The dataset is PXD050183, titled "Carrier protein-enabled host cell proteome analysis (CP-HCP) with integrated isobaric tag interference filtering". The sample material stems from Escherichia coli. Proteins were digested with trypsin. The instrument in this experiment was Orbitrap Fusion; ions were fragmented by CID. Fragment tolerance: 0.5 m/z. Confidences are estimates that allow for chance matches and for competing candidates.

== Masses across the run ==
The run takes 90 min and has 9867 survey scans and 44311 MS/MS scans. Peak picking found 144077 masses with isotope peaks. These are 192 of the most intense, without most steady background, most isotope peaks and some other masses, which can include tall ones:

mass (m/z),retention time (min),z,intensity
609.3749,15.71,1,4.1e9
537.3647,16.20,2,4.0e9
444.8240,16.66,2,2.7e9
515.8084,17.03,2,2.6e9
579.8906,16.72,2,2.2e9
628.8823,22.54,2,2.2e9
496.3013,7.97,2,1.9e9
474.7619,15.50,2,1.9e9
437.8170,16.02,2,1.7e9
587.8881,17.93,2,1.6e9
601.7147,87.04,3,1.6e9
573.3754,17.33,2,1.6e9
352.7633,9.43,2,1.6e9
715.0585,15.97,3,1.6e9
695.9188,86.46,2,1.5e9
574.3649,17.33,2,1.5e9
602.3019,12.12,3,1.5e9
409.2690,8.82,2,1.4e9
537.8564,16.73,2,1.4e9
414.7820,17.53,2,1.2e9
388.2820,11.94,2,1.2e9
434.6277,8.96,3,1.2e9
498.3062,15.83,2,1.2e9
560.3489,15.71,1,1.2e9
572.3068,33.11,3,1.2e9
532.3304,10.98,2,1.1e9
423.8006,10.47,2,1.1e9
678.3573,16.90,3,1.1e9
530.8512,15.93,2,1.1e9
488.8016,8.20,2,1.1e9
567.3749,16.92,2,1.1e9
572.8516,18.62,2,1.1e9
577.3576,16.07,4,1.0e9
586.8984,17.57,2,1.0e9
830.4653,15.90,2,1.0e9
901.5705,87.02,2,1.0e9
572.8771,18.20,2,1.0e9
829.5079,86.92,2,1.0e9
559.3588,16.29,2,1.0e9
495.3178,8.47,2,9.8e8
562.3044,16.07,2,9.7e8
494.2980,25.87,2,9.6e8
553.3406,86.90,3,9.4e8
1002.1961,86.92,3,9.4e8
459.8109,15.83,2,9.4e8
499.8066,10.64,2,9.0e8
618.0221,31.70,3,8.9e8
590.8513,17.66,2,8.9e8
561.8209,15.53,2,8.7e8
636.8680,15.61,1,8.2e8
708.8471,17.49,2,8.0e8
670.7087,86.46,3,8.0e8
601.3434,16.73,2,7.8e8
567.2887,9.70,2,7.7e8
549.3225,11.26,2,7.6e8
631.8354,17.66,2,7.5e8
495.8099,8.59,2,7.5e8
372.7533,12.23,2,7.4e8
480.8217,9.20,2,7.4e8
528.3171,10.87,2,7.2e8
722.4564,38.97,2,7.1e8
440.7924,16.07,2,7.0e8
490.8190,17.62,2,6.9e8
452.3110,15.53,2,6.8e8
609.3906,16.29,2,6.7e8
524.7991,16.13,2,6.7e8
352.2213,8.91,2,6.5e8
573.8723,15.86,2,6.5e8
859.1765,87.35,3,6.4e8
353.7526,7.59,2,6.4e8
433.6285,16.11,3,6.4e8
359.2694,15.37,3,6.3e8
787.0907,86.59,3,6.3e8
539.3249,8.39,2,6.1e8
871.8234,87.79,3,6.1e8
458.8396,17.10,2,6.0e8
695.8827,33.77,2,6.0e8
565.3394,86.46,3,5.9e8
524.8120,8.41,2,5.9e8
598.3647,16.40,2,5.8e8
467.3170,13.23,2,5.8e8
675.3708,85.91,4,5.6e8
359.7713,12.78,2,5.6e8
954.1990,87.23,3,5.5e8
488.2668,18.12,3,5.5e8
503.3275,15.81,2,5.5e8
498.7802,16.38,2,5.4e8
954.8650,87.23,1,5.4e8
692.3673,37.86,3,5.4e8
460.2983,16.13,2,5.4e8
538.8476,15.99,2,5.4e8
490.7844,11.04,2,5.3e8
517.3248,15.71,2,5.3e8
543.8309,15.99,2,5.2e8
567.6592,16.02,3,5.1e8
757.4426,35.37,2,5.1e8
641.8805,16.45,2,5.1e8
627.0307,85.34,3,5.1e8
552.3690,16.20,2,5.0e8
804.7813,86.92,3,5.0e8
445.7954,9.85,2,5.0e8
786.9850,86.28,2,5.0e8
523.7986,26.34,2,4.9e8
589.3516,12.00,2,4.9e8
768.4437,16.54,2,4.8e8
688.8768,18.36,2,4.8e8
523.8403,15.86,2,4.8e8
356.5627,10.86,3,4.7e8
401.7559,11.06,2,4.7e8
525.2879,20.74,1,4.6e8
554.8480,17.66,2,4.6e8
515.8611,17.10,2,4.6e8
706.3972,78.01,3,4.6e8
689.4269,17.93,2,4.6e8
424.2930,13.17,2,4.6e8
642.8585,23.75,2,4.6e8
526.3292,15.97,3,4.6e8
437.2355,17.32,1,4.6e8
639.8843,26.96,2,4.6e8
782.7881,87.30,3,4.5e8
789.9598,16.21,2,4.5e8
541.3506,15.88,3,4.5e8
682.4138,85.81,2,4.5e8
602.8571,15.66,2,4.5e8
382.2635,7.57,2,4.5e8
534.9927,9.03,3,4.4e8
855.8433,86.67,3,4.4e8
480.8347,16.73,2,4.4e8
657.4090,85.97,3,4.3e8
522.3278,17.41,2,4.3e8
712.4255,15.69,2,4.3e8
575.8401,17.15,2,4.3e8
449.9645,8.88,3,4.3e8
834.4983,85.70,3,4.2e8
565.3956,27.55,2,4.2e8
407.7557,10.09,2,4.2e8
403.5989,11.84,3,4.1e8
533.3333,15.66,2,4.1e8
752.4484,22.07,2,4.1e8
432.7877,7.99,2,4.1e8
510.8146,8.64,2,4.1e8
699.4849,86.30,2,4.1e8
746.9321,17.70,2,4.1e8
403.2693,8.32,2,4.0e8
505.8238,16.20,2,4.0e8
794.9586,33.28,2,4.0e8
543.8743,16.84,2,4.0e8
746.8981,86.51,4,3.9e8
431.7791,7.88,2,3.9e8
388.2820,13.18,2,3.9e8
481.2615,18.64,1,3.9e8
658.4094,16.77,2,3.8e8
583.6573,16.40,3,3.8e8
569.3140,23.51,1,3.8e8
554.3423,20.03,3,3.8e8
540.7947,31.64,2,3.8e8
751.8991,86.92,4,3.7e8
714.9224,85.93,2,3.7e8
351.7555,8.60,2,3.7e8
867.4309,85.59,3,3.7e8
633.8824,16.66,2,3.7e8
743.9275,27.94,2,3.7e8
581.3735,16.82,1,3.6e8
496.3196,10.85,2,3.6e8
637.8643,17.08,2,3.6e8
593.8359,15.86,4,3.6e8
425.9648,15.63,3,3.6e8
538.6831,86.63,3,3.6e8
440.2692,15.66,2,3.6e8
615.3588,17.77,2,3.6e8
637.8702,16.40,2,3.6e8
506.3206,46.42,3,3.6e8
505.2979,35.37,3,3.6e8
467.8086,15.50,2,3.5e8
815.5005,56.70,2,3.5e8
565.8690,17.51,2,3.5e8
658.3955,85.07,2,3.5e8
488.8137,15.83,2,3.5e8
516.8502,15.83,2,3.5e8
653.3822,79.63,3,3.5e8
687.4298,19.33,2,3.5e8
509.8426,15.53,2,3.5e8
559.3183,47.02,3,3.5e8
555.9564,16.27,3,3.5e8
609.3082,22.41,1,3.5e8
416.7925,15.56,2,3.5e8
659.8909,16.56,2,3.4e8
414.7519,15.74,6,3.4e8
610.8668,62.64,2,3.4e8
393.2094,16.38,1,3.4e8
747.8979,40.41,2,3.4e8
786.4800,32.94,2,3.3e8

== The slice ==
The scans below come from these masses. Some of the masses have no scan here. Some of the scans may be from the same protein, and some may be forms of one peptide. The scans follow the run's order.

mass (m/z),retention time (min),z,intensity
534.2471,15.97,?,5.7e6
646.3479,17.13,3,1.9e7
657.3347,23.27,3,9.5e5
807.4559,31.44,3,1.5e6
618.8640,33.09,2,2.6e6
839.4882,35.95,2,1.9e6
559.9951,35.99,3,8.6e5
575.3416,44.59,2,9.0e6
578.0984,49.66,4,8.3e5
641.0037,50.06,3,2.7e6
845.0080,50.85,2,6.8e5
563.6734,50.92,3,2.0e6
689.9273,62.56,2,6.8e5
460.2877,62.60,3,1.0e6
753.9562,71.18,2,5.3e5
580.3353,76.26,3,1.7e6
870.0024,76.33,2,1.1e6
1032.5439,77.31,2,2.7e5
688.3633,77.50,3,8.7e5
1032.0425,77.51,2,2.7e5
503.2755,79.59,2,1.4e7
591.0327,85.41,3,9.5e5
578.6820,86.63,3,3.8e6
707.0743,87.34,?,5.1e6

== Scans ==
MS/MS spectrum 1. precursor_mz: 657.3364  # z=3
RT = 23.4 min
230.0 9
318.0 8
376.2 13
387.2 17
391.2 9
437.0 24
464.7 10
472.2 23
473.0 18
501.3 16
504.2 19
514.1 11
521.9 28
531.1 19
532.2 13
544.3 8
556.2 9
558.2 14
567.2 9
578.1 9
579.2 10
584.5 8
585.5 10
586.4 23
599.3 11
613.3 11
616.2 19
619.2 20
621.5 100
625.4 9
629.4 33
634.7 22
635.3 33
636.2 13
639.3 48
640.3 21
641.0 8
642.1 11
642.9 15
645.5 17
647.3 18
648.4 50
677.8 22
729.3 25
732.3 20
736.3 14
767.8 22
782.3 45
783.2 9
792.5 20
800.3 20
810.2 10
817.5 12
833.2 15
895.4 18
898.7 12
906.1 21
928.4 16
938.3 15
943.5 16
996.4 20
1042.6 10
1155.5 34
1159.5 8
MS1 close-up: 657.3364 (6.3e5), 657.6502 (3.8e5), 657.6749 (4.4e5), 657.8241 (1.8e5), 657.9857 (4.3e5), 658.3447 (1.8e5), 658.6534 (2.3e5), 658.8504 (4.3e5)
Peptide call: (+229.16)-SC(+57.02)GLPAGAVQAIDNPDR [0.99]
Source protein: Gamma-glutamyl phosphate reductase (proA, P07004)
Assigned peaks: [(387.2, "y3 +PDR"), (501.3, "y4 +N"), (616.2, "y5 +D"), (729.3, "y6 +I"), (800.3, "y7 +A"), (928.4, "y8 +Q"), (464.7, "y8^2"), (514.1, "y9^2 +V"), (1155.5, "y11 +GA"), (578.1, "y11^2"), (647.3, "b4"), (943.5, "b8"), (472.2, "b8^2"), (1042.6, "b9 +V"), (521.9, "b9^2"), (621.5, "b11^2 +QA"), (677.8, "b12^2 +I"), (792.5, "b14^2 +DN"), (898.7, "b16^2 +PD"), (782.3, "y7-H2O"), (629.4, "b4-H2O"), (783.2, "y7-H2O isotope")]

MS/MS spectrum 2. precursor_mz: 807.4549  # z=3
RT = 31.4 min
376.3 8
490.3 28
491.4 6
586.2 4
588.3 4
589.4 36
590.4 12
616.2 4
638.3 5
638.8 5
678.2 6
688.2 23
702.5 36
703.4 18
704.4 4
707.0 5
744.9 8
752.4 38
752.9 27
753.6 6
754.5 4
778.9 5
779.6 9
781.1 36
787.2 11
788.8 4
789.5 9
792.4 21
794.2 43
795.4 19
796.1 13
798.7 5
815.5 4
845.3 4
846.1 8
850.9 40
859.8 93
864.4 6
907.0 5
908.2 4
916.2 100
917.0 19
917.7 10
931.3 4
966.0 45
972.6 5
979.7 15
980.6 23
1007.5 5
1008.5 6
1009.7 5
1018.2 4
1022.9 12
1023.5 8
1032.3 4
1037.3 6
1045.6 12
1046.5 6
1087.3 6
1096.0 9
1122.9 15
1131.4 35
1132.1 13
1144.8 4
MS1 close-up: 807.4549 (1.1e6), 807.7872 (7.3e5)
Peptide call: (+229.16)-TQ(+0.98)RPSTC(+57.02)NTVETLLVNK(+229.16) [0.40]; else (+229.16)-TQRPSTC(+57.02)N(+0.98)TVETLLVNK(+229.16) [0.35]; else (+229.16)-TQRPSTC(+57.02)NTVETLLVNK(+229.16) selected as M+1 [0.20]
Source protein: Gamma-glutamyl phosphate reductase (proA, P07004)
Assigned peaks for the leading candidate: [(376.3, "y1 +K(+229.16)"), (490.3, "y2 +N"), (589.4, "y3 +V"), (702.5, "y4 +L"), (815.5, "y5 +L"), (1045.6, "y7 +ET"), (1144.8, "y8 +V"), (638.8, "b9^2"), (688.2, "b10^2 +V"), (752.9, "b11^2 +E"), (859.8, "b13^2 +TL"), (916.2, "b14^2 +L"), (966.0, "b15^2 +V"), (1022.9, "b16^2 +N"), (850.9, "b13-H2O^2"), (491.4, "y2 isotope"), (590.4, "y3 isotope"), (703.4, "y4 isotope"), (1046.5, "y7 isotope")]

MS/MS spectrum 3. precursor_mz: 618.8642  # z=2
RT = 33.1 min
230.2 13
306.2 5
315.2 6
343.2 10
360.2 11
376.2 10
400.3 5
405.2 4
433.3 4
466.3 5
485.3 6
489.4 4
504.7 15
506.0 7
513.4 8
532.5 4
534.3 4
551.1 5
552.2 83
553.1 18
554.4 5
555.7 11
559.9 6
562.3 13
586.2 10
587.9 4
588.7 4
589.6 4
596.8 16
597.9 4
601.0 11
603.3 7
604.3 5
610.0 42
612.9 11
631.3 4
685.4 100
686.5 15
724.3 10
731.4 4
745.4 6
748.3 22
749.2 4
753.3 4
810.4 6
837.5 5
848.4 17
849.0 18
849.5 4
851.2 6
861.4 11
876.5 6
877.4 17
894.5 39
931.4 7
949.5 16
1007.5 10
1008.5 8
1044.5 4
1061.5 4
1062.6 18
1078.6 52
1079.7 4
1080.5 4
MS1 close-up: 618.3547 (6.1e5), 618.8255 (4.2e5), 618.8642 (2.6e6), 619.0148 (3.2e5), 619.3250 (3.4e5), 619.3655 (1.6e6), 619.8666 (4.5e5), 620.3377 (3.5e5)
Peptide call: (+229.16)-IGIGDYTIR [0.99]
Source protein: Gamma-glutamyl phosphate reductase (proA, P07004)
Assigned peaks: [(552.2, "y4"), (724.3, "y6 +GD"), (837.5, "y7 +I"), (894.5, "y8 +G"), (343.2, "b1 +(+229.16)-I"), (400.3, "b2 +G"), (513.4, "b3 +I"), (685.4, "b5 +GD"), (848.4, "b6 +Y"), (949.5, "b7 +T"), (1062.6, "b8 +I"), (534.3, "y4-H2O"), (876.5, "y8-H2O"), (877.4, "y8-NH3"), (931.4, "b7-H2O"), (1044.5, "b8-H2O"), (315.2, "a1"), (485.3, "a3"), (610.0, "p-H2O^2"), (553.1, "y4 isotope"), (686.5, "b5 isotope")]

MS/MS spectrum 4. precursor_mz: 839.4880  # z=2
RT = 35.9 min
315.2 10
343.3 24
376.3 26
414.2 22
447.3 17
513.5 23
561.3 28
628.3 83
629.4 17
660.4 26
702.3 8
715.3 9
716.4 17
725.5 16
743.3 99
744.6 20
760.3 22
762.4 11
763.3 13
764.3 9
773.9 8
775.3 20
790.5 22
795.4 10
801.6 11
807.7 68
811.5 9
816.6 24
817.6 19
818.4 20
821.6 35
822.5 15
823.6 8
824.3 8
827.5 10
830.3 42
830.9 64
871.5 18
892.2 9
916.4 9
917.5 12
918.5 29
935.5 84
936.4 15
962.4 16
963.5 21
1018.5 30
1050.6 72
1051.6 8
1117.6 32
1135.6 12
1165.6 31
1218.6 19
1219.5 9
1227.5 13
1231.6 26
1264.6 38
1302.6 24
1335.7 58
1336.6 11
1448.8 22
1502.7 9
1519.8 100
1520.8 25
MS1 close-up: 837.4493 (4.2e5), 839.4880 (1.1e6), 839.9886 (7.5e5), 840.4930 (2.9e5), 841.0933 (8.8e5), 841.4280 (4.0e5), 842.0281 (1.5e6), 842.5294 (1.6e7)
Peptide call: (+229.16)-IAVDDQFVNAK(+229.16) [0.99]
Source protein: L-arabinose-binding periplasmic protein (araF, P02924)
Assigned peaks: [(376.3, "y1 +K(+229.16)"), (447.3, "y2 +A"), (561.3, "y3 +N"), (660.4, "y4 +V"), (807.7, "y5 +F"), (935.5, "y6 +Q"), (1050.6, "y7 +D"), (1165.6, "y8 +D"), (1264.6, "y9 +V"), (1335.7, "y10 +A"), (343.3, "b1 +(+229.16)-I"), (414.2, "b2 +A"), (513.5, "b3 +V"), (628.3, "b4 +D"), (743.3, "b5 +D"), (871.5, "b6 +Q"), (1018.5, "b7 +F"), (1117.6, "b8 +V"), (1231.6, "b9 +N"), (1302.6, "b10 +A"), (790.5, "y5-NH3"), (917.5, "y6-H2O"), (918.5, "y6-NH3"), (315.2, "a1"), (830.9, "p-H2O^2"), (629.4, "b4 isotope"), (936.4, "y6 isotope"), (1051.6, "y7 isotope"), (1336.6, "y10 isotope")]

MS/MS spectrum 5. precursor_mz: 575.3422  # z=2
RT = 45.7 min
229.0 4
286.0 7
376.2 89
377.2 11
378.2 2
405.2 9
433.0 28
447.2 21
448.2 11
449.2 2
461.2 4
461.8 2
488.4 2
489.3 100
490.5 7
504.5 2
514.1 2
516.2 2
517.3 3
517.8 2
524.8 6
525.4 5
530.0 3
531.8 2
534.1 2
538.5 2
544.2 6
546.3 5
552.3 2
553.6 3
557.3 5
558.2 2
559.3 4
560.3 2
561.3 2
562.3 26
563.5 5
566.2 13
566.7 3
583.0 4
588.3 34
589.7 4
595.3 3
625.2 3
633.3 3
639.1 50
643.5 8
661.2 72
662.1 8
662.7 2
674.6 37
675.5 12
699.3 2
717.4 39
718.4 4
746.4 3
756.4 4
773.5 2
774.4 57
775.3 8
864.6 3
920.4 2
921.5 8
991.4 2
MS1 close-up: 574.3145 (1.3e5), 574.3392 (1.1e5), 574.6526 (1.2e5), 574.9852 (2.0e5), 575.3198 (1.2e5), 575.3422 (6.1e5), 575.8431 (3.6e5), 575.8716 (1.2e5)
Peptide call: DLGFEVIK(+229.16) [0.99]
Source protein: L-arabinose-binding periplasmic protein (araF, P02924)
Assigned peaks: [(376.2, "y1 +K(+229.16)"), (489.3, "y2 +I"), (588.3, "y3 +V"), (717.4, "y4 +E"), (864.6, "y5 +F"), (921.5, "y6 +G"), (461.2, "y6^2"), (229.0, "b2 +DL"), (286.0, "b3 +G"), (562.3, "b5 +FE"), (661.2, "b6 +V"), (774.4, "b7 +I"), (699.3, "y4-H2O"), (544.2, "b5-H2O"), (756.4, "b7-H2O"), (405.2, "a4"), (433.0, "b4 or y5^2"), (566.2, "p-H2O^2"), (377.2, "y1 isotope"), (490.5, "y2 isotope"), (662.1, "b6 isotope"), (718.4, "y4 isotope"), (775.3, "b7 isotope")]

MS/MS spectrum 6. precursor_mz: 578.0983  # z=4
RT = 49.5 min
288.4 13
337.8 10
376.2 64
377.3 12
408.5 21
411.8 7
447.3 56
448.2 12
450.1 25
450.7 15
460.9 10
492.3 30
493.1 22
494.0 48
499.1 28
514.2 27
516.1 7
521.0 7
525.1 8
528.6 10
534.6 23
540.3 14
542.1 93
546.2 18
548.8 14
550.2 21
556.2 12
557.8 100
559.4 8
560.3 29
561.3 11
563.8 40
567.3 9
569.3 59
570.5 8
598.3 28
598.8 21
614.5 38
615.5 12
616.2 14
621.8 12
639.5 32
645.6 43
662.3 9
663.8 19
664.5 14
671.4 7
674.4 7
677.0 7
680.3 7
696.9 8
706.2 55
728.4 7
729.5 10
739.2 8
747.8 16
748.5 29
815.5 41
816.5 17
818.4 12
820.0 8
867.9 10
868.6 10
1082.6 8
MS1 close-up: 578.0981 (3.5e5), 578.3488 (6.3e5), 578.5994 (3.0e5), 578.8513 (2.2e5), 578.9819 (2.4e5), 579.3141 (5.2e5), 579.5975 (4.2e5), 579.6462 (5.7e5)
Peptide call: (+229.16)-IQVTGSPAVLQSPQVQAK(+229.16) [0.99]
Source protein: High frequency lysogenization protein HflD (hflD, Q8X736)
Assigned peaks: [(376.2, "y1 +K(+229.16)"), (447.3, "y2 +A"), (288.4, "y3^2 +Q"), (674.4, "y4 +V"), (337.8, "y4^2"), (494.0, "y7^2 +SPQ"), (557.8, "y8^2 +Q"), (614.5, "y9^2 +L"), (663.8, "y10^2 +V"), (747.8, "y12^2 +PA"), (820.0, "y14^2 +GS"), (671.4, "b4"), (728.4, "b5 +G"), (815.5, "b6 +S"), (1082.6, "b9 +PAV"), (542.1, "b9^2"), (598.3, "b10^2 +L"), (662.3, "b11^2 +Q"), (706.2, "b12^2 +S"), (818.4, "b14^2 +PQ"), (867.9, "b15^2 +V"), (696.9, "b12-H2O^2"), (377.3, "y1 isotope"), (448.2, "y2 isotope"), (816.5, "b6 isotope")]

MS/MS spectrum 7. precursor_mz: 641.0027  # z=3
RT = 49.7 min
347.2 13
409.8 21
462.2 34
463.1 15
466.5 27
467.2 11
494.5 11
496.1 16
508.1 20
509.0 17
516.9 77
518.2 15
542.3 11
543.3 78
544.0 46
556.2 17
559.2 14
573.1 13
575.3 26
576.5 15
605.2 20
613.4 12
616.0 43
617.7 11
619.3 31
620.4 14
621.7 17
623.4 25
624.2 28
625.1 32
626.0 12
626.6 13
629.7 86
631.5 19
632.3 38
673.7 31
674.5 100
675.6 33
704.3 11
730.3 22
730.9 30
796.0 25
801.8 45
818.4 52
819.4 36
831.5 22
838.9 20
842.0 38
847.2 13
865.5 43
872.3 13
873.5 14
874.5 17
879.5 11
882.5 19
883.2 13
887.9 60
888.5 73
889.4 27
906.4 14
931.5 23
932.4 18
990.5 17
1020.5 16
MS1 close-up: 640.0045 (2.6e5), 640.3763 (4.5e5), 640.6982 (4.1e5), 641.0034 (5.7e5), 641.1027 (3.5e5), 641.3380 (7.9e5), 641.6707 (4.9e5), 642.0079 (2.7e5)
Peptide call: (+229.16)-ESAVMAITANELDTAR [0.99]
Source protein: L-arabinose-binding periplasmic protein (araF, P02924)
Assigned peaks: [(347.2, "y3 +TAR"), (462.2, "y4 +D"), (575.3, "y5 +L"), (704.3, "y6 +E"), (990.5, "y9 +TAN"), (931.5, "b7"), (516.9, "b8^2 +T"), (673.7, "b11^2 +ANE"), (730.9, "b12^2 +L"), (409.8, "y7^2 or b6^2"), (543.3, "b9-H2O^2 or y10-H2O^2"), (818.4, "y7 or b6")]

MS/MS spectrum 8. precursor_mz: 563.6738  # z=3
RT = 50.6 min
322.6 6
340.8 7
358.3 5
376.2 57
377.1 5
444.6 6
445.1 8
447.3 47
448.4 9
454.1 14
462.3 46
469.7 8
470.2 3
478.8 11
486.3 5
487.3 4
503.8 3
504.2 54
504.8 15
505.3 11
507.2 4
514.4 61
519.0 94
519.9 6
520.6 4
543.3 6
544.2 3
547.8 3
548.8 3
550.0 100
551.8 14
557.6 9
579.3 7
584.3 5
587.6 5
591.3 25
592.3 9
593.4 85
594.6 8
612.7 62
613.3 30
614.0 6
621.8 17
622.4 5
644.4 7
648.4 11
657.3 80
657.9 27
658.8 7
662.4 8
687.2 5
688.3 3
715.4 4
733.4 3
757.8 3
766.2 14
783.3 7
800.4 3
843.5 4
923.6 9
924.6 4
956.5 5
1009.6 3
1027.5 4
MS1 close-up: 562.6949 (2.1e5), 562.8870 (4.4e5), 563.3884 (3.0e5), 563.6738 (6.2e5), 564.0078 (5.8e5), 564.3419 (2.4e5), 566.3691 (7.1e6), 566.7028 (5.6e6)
Peptide call: (+229.16)-LNAIDSLAASGAK(+229.16) [0.99]
Source protein: L-arabinose-binding periplasmic protein (araF, P02924)
Assigned peaks: [(376.2, "y1 +K(+229.16)"), (447.3, "y2 +A"), (504.2, "y3 +G"), (591.3, "y4 +S"), (662.4, "y5 +A"), (733.4, "y6 +A"), (843.5, "b6"), (956.5, "b7 +L"), (478.8, "b7^2"), (1027.5, "b8 +A"), (514.4, "b8^2"), (550.0, "b9^2 +A"), (593.4, "b10^2 +S"), (621.8, "b11^2 +G"), (657.3, "b12^2 +A"), (486.3, "y3-H2O"), (644.4, "y5-H2O"), (1009.6, "b8-H2O"), (612.7, "b11-H2O^2"), (648.4, "b12-H2O^2"), (377.1, "y1 isotope"), (448.4, "y2 isotope"), (592.3, "y4 isotope")]

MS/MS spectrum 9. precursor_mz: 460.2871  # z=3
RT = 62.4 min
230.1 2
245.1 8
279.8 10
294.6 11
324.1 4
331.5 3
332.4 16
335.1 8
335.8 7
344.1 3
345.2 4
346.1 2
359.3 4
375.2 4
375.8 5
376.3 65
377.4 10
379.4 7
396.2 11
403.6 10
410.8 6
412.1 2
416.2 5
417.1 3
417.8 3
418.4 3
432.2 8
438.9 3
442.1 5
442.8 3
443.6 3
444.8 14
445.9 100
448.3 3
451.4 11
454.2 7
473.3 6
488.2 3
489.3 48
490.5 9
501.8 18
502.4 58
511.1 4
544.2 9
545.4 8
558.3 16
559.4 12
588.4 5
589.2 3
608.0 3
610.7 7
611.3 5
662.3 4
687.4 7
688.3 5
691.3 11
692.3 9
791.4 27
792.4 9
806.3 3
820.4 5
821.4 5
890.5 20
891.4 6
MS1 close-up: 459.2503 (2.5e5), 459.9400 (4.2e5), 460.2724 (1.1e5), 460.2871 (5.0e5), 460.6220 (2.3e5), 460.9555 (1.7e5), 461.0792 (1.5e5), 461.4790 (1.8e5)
Relative to scan 5, this peptide measures about 229.17 Da heavier. Shared peaks include scan 5's y1, y2 and y3. Moved by the same mass: that scan's b5 to 791.4, b6 to 890.5.
Peptide call: (+229.16)-DLGFEVIK(+229.16) [0.98]
Source protein: L-arabinose-binding periplasmic protein (araF, P02924)
Assigned peaks: [(376.3, "y1 +K(+229.16)"), (489.3, "y2 +I"), (588.4, "y3 +V"), (294.6, "y3^2"), (345.2, "b1 +(+229.16)-D"), (662.3, "b4 +LGF"), (791.4, "b5 +E"), (396.2, "b5^2"), (890.5, "b6 +V"), (445.9, "b6^2"), (502.4, "b7^2 +I"), (377.4, "y1 isotope"), (490.5, "y2 isotope"), (589.2, "y3 isotope"), (792.4, "b5 isotope"), (891.4, "b6 isotope")]

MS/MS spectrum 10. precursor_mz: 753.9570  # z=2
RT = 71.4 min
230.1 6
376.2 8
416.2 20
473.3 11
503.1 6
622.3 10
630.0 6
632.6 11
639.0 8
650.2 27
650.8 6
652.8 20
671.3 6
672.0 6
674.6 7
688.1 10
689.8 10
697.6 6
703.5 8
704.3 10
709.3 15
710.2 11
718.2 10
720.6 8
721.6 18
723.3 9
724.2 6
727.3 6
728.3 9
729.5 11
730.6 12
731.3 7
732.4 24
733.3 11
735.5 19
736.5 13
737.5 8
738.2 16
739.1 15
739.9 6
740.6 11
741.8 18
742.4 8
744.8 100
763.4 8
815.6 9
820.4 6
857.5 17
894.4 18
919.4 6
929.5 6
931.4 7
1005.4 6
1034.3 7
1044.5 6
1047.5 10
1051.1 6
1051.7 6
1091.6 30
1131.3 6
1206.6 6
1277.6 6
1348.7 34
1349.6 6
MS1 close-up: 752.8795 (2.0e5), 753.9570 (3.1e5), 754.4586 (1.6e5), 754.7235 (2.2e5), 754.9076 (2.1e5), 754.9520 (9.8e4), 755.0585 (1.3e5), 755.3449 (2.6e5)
Peptide call: (+229.16)-ADSFLPALSK(+229.16) [0.99]
Source protein: Gamma-glutamyl phosphate reductase (proA, P07004)
Assigned peaks: [(376.2, "y1 +K(+229.16)"), (857.5, "y6"), (1091.6, "y8 +SF"), (1206.6, "y9 +D"), (416.2, "b2 +(+229.16)-AD"), (503.1, "b3 +S"), (650.2, "b4 +F"), (763.4, "b5 +L"), (931.4, "b7 +PA"), (1044.5, "b8 +L"), (622.3, "a4"), (744.8, "p-H2O^2")]

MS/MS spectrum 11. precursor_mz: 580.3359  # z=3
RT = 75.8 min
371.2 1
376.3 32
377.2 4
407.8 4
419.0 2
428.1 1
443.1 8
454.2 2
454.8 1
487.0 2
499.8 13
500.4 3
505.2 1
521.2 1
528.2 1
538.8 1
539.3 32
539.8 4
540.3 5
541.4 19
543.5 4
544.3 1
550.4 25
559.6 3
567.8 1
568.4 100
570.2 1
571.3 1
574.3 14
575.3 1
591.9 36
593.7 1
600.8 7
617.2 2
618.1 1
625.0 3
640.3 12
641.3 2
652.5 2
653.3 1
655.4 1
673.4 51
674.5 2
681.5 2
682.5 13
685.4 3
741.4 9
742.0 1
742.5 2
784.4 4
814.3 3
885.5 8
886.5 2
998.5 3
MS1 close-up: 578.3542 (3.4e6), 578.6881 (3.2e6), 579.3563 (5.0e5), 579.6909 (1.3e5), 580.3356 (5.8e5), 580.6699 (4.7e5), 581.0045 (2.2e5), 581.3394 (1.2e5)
Peptide call: (+229.16)-GPMGLEALTTYK(+229.16) [0.99]
Source protein: Gamma-glutamyl phosphate reductase (proA, P07004)
Assigned peaks: [(376.3, "y1 +K(+229.16)"), (539.3, "y2 +Y"), (640.3, "y3 +T"), (741.4, "y4 +T"), (685.4, "b5"), (814.3, "b6 +E"), (407.8, "b6^2"), (885.5, "b7 +A"), (443.1, "b7^2"), (998.5, "b8 +L"), (499.8, "b8^2"), (550.4, "b9^2 +T"), (600.8, "b10^2 +T"), (682.5, "b11^2 +Y"), (541.4, "b9-H2O^2"), (591.9, "b10-H2O^2"), (673.4, "b11-H2O^2"), (574.3, "p-H2O^3"), (377.2, "y1 isotope"), (641.3, "y3 isotope"), (886.5, "b7 isotope")]

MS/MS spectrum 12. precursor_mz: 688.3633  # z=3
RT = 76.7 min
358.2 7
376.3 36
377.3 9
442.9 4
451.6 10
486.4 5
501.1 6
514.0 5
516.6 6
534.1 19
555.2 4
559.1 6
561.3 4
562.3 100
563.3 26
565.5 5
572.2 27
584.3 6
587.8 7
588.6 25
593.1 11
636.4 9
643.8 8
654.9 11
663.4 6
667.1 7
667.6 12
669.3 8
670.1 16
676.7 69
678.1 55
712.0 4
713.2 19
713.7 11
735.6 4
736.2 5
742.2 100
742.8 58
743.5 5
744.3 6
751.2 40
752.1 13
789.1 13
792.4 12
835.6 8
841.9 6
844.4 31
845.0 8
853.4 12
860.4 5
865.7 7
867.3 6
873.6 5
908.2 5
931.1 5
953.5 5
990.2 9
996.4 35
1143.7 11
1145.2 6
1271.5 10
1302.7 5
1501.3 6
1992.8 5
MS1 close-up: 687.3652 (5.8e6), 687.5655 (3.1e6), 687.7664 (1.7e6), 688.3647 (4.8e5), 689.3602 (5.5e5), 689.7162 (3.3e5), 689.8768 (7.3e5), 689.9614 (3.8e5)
Peptide call: (+229.16)-QPEEPWFQTEWK(+229.16) [0.99]
Source protein: L-arabinose-binding periplasmic protein (araF, P02924)
Assigned peaks: [(376.3, "y1 +K(+229.16)"), (562.3, "y2 +W"), (792.4, "y4 +TE"), (534.1, "y6^2 +FQ"), (853.4, "y11^2"), (358.2, "b1 +(+229.16)-Q"), (584.3, "b3 +PE"), (713.2, "b4 +E"), (996.4, "b6 +PW"), (1143.7, "b7 +F"), (572.2, "b7^2"), (1271.5, "b8 +Q"), (636.4, "b8^2"), (751.2, "b10^2 +TE"), (844.4, "b11^2 +W"), (667.6, "y8-NH3^2"), (678.1, "b9-H2O^2"), (742.2, "b10-H2O^2"), (835.6, "b11-H2O^2"), (377.3, "y1 isotope"), (563.3, "y2 isotope")]

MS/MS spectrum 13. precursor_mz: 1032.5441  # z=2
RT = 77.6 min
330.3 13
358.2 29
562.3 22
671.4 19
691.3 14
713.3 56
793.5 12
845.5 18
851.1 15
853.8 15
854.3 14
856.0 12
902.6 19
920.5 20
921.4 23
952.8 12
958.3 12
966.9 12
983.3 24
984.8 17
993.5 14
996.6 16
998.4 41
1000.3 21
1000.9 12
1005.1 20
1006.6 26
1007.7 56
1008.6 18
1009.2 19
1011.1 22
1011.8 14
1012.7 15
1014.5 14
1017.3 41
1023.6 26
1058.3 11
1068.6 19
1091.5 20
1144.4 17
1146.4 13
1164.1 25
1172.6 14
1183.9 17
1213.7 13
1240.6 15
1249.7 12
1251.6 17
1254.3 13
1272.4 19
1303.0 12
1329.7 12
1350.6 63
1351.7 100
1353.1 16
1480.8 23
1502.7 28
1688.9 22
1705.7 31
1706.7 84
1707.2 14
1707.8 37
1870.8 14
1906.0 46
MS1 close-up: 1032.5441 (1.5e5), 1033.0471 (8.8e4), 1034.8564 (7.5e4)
Peptide call: (+229.16)-QPEEPWFQ(+0.98)TEWK(+229.16) [0.40]
Source protein: L-arabinose-binding periplasmic protein (araF, P02924), if the peptide is right
Assigned peaks: [(562.3, "y2 +WK(+229.16)"), (691.3, "y3 +E"), (921.4, "y5 +Q(+0.98)T"), (1068.6, "y6 +F"), (1351.7, "y8 +PW"), (1480.8, "y9 +E"), (1706.7, "y11 +PE"), (853.8, "y11^2"), (358.2, "b1 +(+229.16)-Q"), (713.3, "b4 +PEE"), (996.6, "b6 +PW"), (1502.7, "b10"), (793.5, "b5-NH3"), (330.3, "a1"), (1688.9, "b11 or y11-H2O"), (1023.6, "p-H2O^2")]

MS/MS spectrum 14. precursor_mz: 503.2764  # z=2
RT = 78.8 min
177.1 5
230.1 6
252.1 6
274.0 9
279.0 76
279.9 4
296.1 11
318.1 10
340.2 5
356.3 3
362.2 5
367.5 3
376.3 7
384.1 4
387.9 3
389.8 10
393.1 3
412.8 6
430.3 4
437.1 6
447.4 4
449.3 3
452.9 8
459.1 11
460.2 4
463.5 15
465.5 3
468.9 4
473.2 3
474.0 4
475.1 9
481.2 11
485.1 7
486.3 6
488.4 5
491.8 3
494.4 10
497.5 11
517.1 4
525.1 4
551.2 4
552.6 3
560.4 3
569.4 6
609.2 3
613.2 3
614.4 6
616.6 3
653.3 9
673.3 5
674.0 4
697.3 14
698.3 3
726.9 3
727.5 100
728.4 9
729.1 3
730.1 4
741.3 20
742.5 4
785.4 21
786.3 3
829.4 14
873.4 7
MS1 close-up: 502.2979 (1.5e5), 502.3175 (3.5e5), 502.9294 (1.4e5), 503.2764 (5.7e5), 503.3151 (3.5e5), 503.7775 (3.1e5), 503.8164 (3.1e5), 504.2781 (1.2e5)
Peptide call: no peptide assigned

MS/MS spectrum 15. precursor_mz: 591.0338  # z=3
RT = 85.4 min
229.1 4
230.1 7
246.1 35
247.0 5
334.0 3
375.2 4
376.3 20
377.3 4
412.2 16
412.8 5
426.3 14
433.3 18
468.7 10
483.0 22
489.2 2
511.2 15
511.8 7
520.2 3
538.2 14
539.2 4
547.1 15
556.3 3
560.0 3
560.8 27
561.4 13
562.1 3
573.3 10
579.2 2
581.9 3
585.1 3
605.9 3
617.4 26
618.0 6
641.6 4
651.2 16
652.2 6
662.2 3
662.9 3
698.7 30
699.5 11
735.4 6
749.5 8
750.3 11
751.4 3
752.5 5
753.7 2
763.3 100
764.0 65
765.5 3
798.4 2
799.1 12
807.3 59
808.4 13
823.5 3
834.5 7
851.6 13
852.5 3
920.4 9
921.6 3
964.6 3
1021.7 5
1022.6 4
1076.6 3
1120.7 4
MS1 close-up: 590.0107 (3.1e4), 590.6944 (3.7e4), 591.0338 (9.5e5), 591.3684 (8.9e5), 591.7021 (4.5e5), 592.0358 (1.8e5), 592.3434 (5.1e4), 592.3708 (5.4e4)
Peptide call: (+229.16)-RVPLGVIGVIYEAR [0.99]
Source protein: Gamma-glutamyl phosphate reductase (proA, P07004)
Assigned peaks: [(246.1, "y2 +AR"), (375.2, "y3 +E"), (538.2, "y4 +Y"), (651.2, "y5 +I"), (750.3, "y6 +V"), (807.3, "y7 +G"), (920.4, "y8 +I"), (1076.6, "y10 +GV"), (752.5, "b5"), (851.6, "b6 +V"), (426.3, "b6^2"), (964.6, "b7 +I"), (483.0, "b7^2"), (1021.7, "b8 +G"), (511.2, "b8^2"), (1120.7, "b9 +V"), (560.8, "b9^2"), (617.4, "b10^2 +I"), (698.7, "b11^2 +Y"), (763.3, "b12^2 +E"), (799.1, "b13^2 +A"), (229.1, "y2-NH3"), (520.2, "y4-H2O"), (735.4, "b5-NH3"), (834.5, "b6-NH3"), (823.5, "a6"), (539.2, "y4 isotope"), (652.2, "y5 isotope"), (751.4, "y6 isotope"), (808.4, "y7 isotope"), (852.5, "b6 isotope"), (921.6, "y8 isotope"), (1022.6, "b8 isotope")]

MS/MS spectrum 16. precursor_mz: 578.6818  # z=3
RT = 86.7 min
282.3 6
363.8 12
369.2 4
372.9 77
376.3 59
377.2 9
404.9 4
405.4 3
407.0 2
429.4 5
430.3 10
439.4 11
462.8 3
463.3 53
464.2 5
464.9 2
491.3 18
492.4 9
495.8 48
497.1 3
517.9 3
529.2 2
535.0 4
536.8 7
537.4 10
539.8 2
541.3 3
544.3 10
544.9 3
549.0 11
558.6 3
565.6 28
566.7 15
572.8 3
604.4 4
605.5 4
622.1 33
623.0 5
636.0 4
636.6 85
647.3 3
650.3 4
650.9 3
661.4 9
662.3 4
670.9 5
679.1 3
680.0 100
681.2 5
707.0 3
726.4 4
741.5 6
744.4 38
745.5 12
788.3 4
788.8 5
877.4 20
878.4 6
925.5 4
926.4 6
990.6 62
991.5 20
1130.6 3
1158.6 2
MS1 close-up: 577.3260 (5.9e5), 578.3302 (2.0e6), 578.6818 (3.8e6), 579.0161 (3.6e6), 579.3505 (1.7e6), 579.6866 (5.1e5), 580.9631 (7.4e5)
Compared with scan 10, the neutral mass is about 227.12 Da heavier. Recurring here: that scan's y1. Shifted by that mass: that scan's b4 to 877.4 (b6 here), b5 to 990.6 (b7 here), b7 to 1158.6 (b9 here).
Peptide call: (+229.16)-NIADSFLPALSK(+229.16) [0.99]
Source protein: Gamma-glutamyl phosphate reductase (proA, P07004)
Assigned peaks: [(376.3, "y1 +K(+229.16)"), (463.3, "y2 +S"), (744.4, "y5 +PAL"), (372.9, "y5^2"), (877.4, "b6"), (990.6, "b7 +L"), (495.8, "b7^2"), (544.3, "b8^2 +P"), (1158.6, "b9 +A"), (636.6, "b10^2 +L"), (680.0, "b11^2 +S"), (537.4, "y8-H2O^2"), (430.3, "b6-H2O^2"), (670.9, "b11-H2O^2"), (439.4, "b6^2 or b2-H2O"), (377.2, "y1 isotope"), (464.2, "y2 isotope"), (745.5, "y5 isotope"), (878.4, "b6 isotope"), (991.5, "b7 isotope")]

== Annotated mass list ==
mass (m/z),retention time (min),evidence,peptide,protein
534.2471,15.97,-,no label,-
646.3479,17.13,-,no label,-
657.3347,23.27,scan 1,(+229.16)-SC(+57.02)GLPAGAVQAIDNPDR,proA
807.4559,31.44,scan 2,(+229.16)-TQ(+0.98)RPSTC(+57.02)NTVETLLVNK(+229.16) (modification uncertain),proA
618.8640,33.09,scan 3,(+229.16)-IGIGDYTIR,proA
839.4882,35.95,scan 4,(+229.16)-IAVDDQFVNAK(+229.16),araF
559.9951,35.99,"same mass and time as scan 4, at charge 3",(+229.16)-IAVDDQFVNAK(+229.16),araF
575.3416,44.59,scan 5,DLGFEVIK(+229.16),araF
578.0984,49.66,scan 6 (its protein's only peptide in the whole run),(+229.16)-IQVTGSPAVLQSPQVQAK(+229.16),hflD (rests on one peptide)
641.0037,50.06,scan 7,(+229.16)-ESAVMAITANELDTAR,araF
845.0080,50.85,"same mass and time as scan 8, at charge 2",(+229.16)-LNAIDSLAASGAK(+229.16),araF
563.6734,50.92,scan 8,(+229.16)-LNAIDSLAASGAK(+229.16),araF
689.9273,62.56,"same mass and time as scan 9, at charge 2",(+229.16)-DLGFEVIK(+229.16),araF
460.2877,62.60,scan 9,(+229.16)-DLGFEVIK(+229.16),araF
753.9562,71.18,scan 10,(+229.16)-ADSFLPALSK(+229.16),proA
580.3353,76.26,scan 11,(+229.16)-GPMGLEALTTYK(+229.16),proA
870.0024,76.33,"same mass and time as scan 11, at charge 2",(+229.16)-GPMGLEALTTYK(+229.16),proA
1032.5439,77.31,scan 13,(+229.16)-QPEEPWFQ(+0.98)TEWK(+229.16) (only a guess),"araF, if the peptide is right"
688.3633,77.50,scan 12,(+229.16)-QPEEPWFQTEWK(+229.16),araF
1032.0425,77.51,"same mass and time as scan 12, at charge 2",(+229.16)-QPEEPWFQTEWK(+229.16),araF
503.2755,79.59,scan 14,no label,-
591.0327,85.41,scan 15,(+229.16)-RVPLGVIGVIYEAR,proA
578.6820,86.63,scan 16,(+229.16)-NIADSFLPALSK(+229.16),proA
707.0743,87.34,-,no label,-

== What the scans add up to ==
- Scans 1, 2, 3, 10, 11, 15 and 16: 7 peptides of Gamma-glutamyl phosphate reductase (proA, P07004). These scans cover residues 109-122, 165-181, 247-275, 395-406 and 408-416 of its 417 residues.
- Scans 4, 5, 7, 8, 9 and 12: 5 peptides of L-arabinose-binding periplasmic protein (araF, P02924). These scans cover residues 34-45, 53-60, 70-82, 109-119 and 157-172 of its 329 residues. Scan 13 may belong here too.